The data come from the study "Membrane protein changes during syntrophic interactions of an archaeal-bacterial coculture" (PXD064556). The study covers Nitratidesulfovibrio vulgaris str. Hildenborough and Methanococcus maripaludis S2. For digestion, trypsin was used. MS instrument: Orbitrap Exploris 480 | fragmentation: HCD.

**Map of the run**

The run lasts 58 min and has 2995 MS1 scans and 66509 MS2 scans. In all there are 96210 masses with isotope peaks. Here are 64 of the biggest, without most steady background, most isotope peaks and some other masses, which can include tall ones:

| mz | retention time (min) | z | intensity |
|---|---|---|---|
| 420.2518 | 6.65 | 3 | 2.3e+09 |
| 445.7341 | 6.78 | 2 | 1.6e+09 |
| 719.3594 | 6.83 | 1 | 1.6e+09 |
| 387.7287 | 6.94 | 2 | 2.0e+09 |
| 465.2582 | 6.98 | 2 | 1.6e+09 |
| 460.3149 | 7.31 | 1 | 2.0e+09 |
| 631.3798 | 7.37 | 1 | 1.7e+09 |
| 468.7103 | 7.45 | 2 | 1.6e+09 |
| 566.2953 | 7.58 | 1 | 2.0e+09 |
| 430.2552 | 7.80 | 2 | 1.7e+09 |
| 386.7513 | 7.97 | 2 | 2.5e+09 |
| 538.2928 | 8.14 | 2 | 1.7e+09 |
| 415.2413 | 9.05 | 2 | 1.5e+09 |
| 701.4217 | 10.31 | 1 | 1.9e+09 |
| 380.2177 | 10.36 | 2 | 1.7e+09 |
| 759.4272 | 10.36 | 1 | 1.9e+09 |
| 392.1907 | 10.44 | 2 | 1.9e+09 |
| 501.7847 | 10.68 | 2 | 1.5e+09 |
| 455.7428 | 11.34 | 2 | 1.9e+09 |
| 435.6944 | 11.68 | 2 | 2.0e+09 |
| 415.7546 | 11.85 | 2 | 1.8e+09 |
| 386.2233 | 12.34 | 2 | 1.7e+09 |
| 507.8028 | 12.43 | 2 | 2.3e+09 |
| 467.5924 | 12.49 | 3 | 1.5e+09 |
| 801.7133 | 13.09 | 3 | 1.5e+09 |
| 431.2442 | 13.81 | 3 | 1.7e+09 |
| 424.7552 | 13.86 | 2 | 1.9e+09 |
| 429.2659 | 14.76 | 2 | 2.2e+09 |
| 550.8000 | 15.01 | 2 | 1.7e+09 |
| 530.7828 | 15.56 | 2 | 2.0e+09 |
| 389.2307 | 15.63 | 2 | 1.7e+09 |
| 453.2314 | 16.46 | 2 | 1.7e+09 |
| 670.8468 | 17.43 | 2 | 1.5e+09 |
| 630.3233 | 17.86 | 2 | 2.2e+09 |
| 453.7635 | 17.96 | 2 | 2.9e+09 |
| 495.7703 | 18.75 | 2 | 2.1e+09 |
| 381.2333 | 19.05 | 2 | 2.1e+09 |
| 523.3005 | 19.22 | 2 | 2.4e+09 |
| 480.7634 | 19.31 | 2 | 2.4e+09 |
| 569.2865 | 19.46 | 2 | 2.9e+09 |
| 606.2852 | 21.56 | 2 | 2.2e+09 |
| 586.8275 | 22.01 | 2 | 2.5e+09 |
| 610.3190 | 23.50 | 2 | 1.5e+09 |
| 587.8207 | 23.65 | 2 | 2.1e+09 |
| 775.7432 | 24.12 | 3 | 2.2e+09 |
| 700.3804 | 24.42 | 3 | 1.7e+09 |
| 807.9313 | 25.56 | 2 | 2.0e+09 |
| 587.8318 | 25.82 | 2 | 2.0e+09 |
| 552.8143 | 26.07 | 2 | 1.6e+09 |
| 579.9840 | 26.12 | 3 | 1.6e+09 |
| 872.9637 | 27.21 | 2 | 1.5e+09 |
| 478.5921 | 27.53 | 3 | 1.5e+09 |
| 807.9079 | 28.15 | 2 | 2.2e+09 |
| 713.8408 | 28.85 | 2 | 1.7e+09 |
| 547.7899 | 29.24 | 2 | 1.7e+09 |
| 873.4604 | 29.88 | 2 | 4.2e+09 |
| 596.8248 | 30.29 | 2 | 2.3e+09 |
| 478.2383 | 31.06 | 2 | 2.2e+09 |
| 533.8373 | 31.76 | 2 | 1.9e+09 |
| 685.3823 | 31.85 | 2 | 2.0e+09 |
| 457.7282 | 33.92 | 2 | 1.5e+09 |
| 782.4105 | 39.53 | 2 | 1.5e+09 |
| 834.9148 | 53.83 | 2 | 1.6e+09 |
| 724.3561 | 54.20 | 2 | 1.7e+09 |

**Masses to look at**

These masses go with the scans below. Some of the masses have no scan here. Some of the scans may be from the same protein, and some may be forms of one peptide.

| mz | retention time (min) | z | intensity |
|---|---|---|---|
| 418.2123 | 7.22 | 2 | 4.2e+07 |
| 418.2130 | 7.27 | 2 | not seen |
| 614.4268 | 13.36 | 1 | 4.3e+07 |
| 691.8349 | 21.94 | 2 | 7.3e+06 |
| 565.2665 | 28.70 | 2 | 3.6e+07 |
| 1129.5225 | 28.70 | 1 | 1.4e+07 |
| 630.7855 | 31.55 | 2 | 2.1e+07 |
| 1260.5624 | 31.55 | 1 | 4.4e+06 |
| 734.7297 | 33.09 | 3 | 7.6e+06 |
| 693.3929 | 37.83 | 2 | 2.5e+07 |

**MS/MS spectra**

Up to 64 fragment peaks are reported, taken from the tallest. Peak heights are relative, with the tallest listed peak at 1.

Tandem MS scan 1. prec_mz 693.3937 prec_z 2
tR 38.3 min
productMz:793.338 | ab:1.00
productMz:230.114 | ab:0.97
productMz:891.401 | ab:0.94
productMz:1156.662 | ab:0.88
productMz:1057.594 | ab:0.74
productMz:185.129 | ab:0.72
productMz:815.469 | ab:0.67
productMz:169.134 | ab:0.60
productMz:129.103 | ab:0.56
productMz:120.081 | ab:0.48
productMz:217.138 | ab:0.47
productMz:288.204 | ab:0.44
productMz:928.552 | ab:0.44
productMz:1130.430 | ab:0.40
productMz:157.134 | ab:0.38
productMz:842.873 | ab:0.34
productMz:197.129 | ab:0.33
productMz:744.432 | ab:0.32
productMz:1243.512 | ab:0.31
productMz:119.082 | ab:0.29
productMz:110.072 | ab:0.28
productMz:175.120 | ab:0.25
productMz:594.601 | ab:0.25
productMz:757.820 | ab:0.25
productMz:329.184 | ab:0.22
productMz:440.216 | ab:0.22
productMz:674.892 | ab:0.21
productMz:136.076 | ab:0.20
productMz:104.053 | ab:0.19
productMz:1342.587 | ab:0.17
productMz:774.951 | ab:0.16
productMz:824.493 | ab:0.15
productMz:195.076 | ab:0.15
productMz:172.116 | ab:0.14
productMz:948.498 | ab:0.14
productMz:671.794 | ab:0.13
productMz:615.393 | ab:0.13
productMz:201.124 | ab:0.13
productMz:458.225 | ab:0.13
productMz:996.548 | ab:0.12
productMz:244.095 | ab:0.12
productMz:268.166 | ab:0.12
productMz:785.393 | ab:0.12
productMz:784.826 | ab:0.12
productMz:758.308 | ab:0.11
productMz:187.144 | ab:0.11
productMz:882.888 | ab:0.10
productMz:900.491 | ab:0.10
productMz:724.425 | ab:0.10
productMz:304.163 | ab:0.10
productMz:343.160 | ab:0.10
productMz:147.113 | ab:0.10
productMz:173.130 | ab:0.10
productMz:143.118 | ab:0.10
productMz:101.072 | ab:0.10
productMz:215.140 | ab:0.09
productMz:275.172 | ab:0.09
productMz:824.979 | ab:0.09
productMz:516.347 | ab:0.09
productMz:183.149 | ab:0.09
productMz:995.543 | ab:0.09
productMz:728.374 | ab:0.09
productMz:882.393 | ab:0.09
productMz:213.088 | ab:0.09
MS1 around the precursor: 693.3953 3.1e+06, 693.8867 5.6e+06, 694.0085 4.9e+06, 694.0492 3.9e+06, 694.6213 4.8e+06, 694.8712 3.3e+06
Fragment annotation: 175.120 y1 +R | 288.204 y2 +I | 744.432 y6 | 815.469 y7 +A | 928.552 y8 +L | 1057.594 y9 +E | 1156.662 y10 +V | 230.114 b2 +TQ | 329.184 b3 +V | 458.225 b4 +E | 213.088 b2-NH3 | 440.216 b4-H2O | 101.072 immonium Q
Suggested sequence: TQVELAEVLDIR, almost certain, 99%

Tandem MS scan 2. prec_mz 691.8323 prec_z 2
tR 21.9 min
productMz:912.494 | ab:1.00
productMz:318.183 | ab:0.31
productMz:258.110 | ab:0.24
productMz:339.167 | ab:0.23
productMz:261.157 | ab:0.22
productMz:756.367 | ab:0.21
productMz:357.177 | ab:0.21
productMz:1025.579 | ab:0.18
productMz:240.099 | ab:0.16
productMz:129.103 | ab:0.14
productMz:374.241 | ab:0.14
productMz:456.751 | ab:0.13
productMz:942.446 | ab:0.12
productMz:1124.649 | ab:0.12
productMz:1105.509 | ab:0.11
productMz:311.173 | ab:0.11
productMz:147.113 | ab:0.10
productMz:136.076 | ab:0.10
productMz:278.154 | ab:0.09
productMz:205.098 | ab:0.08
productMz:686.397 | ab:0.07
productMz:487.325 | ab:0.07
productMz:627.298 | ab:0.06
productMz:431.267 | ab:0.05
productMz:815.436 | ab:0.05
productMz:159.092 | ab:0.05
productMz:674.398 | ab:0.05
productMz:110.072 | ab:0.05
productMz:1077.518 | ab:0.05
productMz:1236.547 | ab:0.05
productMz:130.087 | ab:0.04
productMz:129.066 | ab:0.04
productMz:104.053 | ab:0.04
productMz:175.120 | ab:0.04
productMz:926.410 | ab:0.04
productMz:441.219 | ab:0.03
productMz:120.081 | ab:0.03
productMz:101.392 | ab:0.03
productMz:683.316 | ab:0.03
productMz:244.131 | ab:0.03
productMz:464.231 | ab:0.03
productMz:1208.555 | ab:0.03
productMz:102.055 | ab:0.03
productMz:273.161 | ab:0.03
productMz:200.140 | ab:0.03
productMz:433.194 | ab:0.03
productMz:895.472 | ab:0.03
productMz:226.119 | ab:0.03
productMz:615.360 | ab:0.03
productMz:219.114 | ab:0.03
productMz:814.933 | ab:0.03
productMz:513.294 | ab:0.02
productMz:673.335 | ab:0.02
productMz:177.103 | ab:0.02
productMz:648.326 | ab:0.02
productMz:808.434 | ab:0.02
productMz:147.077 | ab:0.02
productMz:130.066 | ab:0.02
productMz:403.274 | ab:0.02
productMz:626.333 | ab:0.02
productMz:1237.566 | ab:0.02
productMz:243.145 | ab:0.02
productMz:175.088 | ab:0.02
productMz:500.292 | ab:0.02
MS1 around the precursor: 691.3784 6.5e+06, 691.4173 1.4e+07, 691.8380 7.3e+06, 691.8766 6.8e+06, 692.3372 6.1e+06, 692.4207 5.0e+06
Fragment annotation: 147.113 y1 +K | 278.154 y2 +M | 441.219 y3 +Y | 627.298 y4 +W | 926.410 y7 +PSD | 756.367 b7 | 942.446 b8 +W | 1105.509 b9 +Y | 1236.547 b10 +M | 129.103 y1-H2O | 130.087 y1-NH3 | 1208.555 y10-H2O | 1077.518 a9 | 683.316 p-NH3(2+) | 104.053 immonium M | 136.076 immonium Y | 159.092 immonium W
Suggested sequence: RNSVPSDWYMK, almost certain, 99%
Further peaks fit a co-eluting peptide: EQVLPEAQQIAR (2+), giving 175.120 y1 | 258.110 b2 | 357.177 b3 | 615.360 y5 | 686.397 y6 | 815.436 y7 | 912.494 y8 | 1025.579 y9 | 1124.649 y10

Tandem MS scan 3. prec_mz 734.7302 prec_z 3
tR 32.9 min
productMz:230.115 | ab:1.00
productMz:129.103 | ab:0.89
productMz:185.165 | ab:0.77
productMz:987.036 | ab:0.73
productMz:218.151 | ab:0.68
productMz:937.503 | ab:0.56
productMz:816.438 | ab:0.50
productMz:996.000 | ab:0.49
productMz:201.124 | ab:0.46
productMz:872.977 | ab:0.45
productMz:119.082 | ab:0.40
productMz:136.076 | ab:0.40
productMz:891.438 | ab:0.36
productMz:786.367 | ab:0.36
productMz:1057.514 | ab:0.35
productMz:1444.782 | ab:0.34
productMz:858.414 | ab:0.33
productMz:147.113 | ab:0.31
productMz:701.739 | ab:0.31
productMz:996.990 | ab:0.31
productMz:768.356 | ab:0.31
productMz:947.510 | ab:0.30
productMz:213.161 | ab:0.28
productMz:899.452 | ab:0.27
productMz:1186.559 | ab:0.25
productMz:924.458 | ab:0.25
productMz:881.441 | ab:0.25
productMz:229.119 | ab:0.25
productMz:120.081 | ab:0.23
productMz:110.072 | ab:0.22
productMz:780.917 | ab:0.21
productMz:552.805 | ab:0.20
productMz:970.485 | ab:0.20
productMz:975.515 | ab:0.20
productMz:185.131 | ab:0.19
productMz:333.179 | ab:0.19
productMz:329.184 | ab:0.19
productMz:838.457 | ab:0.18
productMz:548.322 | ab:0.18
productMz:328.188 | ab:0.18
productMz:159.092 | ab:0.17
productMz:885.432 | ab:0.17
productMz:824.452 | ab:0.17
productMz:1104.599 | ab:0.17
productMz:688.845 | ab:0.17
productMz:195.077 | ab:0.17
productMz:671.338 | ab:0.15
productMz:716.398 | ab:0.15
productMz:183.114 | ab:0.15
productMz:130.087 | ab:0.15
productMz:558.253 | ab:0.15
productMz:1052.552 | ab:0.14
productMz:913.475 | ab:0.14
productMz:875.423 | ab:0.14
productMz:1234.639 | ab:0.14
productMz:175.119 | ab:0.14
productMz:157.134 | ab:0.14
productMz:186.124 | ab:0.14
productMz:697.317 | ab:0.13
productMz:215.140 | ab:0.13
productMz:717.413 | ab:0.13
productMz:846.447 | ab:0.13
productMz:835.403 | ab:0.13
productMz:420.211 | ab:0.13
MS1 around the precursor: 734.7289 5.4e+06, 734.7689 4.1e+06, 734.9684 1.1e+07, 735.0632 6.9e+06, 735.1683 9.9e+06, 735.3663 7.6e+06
Against scan 1, the neutral mass is about 816.40 Da heavier. Shared peaks include that scan's b2 and b3. Shifted by that mass: scan 1's y2 to 1104.599 (y10 here).
Fragment annotation: 147.113 y1 +K | 218.151 y2 +A | 333.179 y3 +D | 420.211 y4 +S | 1104.599 y10 | 552.805 y10(2+) | 716.398 y13(2+) +VLD | 780.917 y14(2+) +E | 816.438 y15(2+) +A | 872.977 y16(2+) +L | 937.503 y17(2+) +E | 987.036 y18(2+) +V | 230.115 b2 +TQ | 329.184 b3 +V | 129.103 y1-H2O | 130.087 y1-NH3 | 201.124 y2-NH3 | 328.188 int. VLD
Suggested sequence: TQVELAEVLDIRQSSISDAK, almost certain, 99%
Further peaks fit a co-eluting peptide: EVGGKDEAIVVISRDTSSGTYESWQHFVMKDAK (5+), giving 229.119 b2 | 786.367 b8 | 838.457 y7 | 899.452 b9 | 975.515 y8

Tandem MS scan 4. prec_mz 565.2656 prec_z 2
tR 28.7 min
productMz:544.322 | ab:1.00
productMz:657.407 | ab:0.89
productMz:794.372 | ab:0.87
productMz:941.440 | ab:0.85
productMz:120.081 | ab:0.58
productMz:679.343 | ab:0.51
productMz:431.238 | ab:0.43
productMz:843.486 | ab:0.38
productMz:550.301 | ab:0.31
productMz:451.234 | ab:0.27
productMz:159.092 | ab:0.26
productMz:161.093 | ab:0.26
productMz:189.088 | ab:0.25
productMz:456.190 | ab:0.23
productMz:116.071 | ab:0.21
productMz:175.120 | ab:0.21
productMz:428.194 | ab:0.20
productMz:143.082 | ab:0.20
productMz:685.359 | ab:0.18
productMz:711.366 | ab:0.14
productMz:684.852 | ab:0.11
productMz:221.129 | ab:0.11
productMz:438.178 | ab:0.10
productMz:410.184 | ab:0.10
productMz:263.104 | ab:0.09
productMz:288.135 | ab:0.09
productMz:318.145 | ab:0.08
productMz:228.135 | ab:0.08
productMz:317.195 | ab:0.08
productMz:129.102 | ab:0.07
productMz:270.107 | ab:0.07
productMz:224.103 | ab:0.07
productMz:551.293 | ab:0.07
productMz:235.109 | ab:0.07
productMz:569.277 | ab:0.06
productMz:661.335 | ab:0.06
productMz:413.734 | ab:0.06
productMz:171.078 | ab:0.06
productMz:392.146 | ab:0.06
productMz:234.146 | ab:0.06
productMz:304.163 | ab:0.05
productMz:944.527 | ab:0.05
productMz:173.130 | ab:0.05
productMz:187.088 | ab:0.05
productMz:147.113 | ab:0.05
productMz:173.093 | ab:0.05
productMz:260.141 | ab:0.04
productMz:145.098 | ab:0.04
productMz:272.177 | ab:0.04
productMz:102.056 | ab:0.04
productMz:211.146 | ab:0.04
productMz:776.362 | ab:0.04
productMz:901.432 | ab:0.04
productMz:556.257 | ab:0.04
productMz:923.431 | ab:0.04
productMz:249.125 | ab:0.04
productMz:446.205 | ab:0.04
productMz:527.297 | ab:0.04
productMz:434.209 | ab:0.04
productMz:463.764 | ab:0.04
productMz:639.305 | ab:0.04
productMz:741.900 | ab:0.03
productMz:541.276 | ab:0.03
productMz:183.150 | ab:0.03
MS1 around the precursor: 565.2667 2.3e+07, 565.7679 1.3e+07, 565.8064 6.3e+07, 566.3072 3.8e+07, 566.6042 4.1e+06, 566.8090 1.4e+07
Fragment annotation: 175.120 y1 +R | 304.163 y2 +E | 451.234 y3 +F | 550.301 y4 +V | 679.343 y5 +E | 794.372 y6 +D | 941.440 y7 +F | 189.088 b2 +ST | 434.209 y3-NH3 | 661.335 y5-H2O | 776.362 y6-H2O | 923.431 y7-H2O | 171.078 b2-H2O | 318.145 b3-H2O | 161.093 a2 | 556.257 p-H2O(2+) | 221.129 int. TF-CO | 235.109 int. FD-CO | 249.125 int. TF | 263.104 int. FD | 392.146 int. FDE | 102.056 immonium E | 120.081 immonium F
Suggested sequence: STFDEVFER, almost certain, 99%
Further peaks fit a co-eluting peptide: EGTWLINAAR (2+), giving 317.195 y3 | 431.238 y4 | 544.322 y5 | 657.407 y6 | 843.486 y7

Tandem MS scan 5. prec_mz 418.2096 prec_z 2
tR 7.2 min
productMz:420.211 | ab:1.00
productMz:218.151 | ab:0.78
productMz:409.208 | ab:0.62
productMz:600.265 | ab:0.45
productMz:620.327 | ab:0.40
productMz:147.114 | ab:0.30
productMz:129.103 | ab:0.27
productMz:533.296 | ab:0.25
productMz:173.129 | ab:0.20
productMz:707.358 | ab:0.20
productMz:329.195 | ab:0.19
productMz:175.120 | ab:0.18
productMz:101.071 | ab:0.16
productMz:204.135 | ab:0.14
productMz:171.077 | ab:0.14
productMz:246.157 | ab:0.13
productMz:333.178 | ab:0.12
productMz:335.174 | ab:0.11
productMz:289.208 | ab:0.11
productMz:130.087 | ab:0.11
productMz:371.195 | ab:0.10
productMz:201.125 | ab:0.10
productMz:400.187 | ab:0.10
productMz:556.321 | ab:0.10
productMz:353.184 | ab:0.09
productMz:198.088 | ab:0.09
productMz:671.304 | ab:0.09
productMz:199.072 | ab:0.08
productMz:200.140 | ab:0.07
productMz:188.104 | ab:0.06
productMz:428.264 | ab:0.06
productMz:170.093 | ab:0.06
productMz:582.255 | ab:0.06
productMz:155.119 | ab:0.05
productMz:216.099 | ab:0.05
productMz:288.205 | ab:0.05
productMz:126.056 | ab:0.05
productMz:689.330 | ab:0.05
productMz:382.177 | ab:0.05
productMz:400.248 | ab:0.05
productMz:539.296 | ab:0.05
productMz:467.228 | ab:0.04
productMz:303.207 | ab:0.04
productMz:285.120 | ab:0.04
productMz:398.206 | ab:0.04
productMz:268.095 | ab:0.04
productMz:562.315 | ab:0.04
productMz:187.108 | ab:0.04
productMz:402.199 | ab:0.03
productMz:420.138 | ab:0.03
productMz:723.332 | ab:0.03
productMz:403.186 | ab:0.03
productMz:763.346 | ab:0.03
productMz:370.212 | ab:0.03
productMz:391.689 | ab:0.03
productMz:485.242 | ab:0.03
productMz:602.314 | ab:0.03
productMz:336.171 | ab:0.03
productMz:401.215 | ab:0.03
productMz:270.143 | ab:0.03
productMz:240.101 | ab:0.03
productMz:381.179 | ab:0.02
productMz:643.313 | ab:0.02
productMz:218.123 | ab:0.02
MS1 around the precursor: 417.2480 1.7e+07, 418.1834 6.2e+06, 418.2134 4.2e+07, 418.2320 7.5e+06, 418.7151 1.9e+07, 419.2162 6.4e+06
Compared with scan 3, the neutral mass is about 1366.76 Da lighter. The peaks in common include that scan's y1, y2, y3 and y4.
Fragment annotation: 147.114 y1 +K | 218.151 y2 +A | 333.178 y3 +D | 420.211 y4 +S | 533.296 y5 +I | 620.327 y6 +S | 707.358 y7 +S | 216.099 b2 +QS | 129.103 y1-H2O | 130.087 y1-NH3 | 200.140 y2-H2O | 201.125 y2-NH3 | 402.199 y4-H2O | 403.186 y4-NH3 | 602.314 y6-H2O | 198.088 b2-H2O | 199.072 b2-NH3 | 285.120 b3-H2O | 398.206 b4-H2O | 485.242 b5-H2O | 600.265 b6-H2O | 671.304 b7-H2O | 101.071 a1 | 188.104 a2 | 409.208 p-H2O(2+)
Suggested sequence: QSSISDAK, highly likely, 90%

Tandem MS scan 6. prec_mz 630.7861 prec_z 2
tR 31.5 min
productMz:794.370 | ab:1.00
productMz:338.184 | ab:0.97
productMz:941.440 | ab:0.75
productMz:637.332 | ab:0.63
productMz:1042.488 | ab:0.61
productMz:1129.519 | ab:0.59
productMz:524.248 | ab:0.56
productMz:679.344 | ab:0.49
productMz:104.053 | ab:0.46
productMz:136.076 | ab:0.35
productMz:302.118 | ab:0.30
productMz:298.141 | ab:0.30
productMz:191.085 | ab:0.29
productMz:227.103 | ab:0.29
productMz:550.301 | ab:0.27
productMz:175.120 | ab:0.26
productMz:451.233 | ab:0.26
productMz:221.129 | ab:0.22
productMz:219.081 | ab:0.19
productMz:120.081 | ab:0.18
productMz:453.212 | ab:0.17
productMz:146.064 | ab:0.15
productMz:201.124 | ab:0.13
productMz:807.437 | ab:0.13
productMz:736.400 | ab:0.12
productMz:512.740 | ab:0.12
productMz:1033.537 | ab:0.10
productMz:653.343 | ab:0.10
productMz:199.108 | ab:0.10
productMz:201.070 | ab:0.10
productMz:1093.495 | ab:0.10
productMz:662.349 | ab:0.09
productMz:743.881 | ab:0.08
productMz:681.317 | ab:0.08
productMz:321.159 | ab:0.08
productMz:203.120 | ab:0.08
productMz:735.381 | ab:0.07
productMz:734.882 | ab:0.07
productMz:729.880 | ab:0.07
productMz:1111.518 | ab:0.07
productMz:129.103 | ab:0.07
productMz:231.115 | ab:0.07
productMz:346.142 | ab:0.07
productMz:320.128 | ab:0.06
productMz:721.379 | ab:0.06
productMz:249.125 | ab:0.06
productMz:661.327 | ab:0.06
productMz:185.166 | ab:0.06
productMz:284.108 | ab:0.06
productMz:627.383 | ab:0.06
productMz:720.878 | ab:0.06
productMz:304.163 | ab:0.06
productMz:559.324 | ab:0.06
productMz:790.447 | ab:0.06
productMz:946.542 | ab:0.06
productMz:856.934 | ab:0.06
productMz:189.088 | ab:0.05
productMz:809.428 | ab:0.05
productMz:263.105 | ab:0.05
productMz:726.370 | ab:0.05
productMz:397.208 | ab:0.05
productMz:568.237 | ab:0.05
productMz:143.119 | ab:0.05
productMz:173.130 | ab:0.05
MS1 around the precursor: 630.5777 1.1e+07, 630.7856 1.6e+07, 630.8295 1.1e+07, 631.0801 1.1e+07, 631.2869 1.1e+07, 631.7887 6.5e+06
Relative to scan 4, the neutral mass is about 131.04 Da heavier. The peaks in common include scan 4's y1, y2, y3, y4, y5, y6 and y7. Moved by the same mass: scan 4's b2 to 320.128 (b3 here).
Fragment annotation: 175.120 y1 +R | 304.163 y2 +E | 451.233 y3 +F | 550.301 y4 +V | 679.344 y5 +E | 794.370 y6 +D | 941.440 y7 +F | 1042.488 y8 +T | 1129.519 y9 +S | 219.081 b2 +MS | 320.128 b3 +T | 661.327 y5-H2O | 512.740 y8-H2O(2+) | 1111.518 y9-H2O | 201.070 b2-H2O | 302.118 b3-H2O | 191.085 a2 | 189.088 int. ST | 221.129 int. TF-CO | 231.115 int. TF-H2O | 249.125 int. TF | 263.105 int. FD | 104.053 immonium M | 120.081 immonium F
Suggested sequence: MSTFDEVFER, almost certain, 99%
Further peaks fit a co-eluting peptide: EVSDHLKVTLNSYPEAVIADYR (4+), giving 338.184 y2 | 453.212 y3 | 524.248 y4 | 568.237 b5 | 637.332 y5 | 736.400 y6 | 807.437 y7 | 1033.537 y9

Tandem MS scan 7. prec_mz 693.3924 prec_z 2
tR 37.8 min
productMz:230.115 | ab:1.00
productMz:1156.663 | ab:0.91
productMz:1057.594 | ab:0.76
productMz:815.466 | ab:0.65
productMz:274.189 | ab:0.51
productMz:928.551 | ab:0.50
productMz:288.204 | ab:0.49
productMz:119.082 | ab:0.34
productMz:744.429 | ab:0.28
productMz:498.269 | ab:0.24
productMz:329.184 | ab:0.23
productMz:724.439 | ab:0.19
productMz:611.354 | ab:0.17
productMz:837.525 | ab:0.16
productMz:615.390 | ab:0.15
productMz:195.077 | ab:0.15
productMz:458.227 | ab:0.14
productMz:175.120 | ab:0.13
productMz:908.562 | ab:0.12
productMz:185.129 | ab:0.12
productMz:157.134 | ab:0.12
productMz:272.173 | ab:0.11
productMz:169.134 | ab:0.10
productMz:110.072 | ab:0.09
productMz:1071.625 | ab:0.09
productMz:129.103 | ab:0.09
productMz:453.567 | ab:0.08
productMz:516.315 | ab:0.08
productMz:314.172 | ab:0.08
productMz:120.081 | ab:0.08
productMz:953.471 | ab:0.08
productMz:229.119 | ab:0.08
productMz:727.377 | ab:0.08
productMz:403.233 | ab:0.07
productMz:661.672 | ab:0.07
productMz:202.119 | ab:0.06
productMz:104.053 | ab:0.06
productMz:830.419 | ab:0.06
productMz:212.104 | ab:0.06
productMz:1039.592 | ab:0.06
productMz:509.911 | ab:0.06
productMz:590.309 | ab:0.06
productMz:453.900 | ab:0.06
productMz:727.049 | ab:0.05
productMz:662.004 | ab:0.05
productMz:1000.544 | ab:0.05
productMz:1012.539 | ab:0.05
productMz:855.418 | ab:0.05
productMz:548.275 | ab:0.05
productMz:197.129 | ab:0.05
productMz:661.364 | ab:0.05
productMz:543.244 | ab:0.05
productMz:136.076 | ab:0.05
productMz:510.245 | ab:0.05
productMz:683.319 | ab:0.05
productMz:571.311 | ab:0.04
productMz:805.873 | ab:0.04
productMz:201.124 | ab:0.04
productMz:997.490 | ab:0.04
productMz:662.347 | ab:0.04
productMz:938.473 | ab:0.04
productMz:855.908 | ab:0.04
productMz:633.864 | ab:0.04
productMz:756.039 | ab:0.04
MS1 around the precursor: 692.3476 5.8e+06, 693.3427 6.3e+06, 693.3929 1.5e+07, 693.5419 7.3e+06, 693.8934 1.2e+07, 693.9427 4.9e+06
Same precursor as scan 1. The peaks in common include that scan's b4, y1, y2, y6, y7, y8, y9 and y10.
Fragment annotation: 175.120 y1 +R | 288.204 y2 +I | 403.233 y3 +D | 516.315 y4 +L | 615.390 y5 +V | 744.429 y6 +E | 815.466 y7 +A | 928.551 y8 +L | 1057.594 y9 +E | 1156.663 y10 +V | 230.115 b2 +TQ | 329.184 b3 +V | 458.227 b4 +E | 571.311 b5 +L | 1039.592 y9-H2O | 633.864 y11-H2O(2+) | 212.104 b2-H2O | 202.119 a2 | 157.134 int. LA-CO | 185.129 int. LA | 201.124 int. VE-CO | 229.119 int. VE | 314.172 int. ELA
Suggested sequence: TQVELAEVLDIR, almost certain, 99%

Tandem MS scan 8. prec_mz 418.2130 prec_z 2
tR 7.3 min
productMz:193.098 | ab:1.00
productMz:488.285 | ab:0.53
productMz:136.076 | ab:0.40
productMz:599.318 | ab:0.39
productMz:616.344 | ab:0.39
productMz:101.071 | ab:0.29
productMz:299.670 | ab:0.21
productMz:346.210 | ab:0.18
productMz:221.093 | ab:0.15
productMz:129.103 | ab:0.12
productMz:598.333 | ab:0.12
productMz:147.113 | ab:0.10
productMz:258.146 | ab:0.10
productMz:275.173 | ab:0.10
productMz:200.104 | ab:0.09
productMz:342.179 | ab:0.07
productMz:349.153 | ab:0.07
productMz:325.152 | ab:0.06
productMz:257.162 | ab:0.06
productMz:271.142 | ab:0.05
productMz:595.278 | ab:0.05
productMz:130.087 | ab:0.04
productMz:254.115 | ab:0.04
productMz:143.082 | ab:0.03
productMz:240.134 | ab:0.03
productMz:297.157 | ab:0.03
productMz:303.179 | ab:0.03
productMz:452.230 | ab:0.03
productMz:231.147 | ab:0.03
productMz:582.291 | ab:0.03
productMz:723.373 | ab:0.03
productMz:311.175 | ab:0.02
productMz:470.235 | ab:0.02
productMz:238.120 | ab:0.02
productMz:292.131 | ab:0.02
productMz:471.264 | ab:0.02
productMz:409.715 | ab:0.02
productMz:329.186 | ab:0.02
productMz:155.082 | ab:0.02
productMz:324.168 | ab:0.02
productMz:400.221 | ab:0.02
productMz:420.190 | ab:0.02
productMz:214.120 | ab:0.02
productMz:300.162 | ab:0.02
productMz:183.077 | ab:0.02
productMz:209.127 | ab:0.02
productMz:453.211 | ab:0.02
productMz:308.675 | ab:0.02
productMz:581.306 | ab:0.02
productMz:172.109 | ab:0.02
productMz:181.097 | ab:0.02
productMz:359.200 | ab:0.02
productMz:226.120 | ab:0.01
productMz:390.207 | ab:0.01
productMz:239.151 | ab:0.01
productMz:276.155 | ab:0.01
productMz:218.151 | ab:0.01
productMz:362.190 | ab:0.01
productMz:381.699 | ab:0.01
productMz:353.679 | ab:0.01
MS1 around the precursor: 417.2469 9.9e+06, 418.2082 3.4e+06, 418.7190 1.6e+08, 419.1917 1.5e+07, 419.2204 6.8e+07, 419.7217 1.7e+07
Fragment annotation: 147.113 y1 +K | 218.151 y2 +A | 129.103 y1-H2O | 130.087 y1-NH3 | 258.146 y5-H2O(2+) | 101.071 a1
Suggested sequence: QSSISDAK, highly likely, 85%

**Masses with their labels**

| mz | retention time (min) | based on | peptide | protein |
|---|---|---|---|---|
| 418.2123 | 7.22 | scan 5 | QSSISDAK | DNA-binding protein, putative (Q72E96) |
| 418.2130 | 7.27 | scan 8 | QSSISDAK | DNA-binding protein, putative (Q72E96) |
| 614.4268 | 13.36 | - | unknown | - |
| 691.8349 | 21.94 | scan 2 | RNSVPSDWYMK | DNA-binding protein, putative (Q72E96) |
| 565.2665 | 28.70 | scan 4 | STFDEVFER | DNA-binding protein, putative (Q72E96) |
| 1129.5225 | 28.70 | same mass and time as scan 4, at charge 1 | STFDEVFER | DNA-binding protein, putative (Q72E96) |
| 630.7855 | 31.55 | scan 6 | MSTFDEVFER | a variant or close relative of DNA-binding protein, putative (Q72E96) |
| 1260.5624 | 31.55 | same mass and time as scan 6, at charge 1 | MSTFDEVFER | a variant or close relative of DNA-binding protein, putative (Q72E96) |
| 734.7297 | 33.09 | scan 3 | TQVELAEVLDIRQSSISDAK | DNA-binding protein, putative (Q72E96) |
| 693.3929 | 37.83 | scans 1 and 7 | TQVELAEVLDIR | DNA-binding protein, putative (Q72E96) |

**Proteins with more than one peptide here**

- Scans 1, 2, 3, 4, 5, 6, 7 and 8: 6 peptides of DNA-binding protein, putative (DVU_0682, Q72E96, Nitratidesulfovibrio vulgaris) or of its close relatives.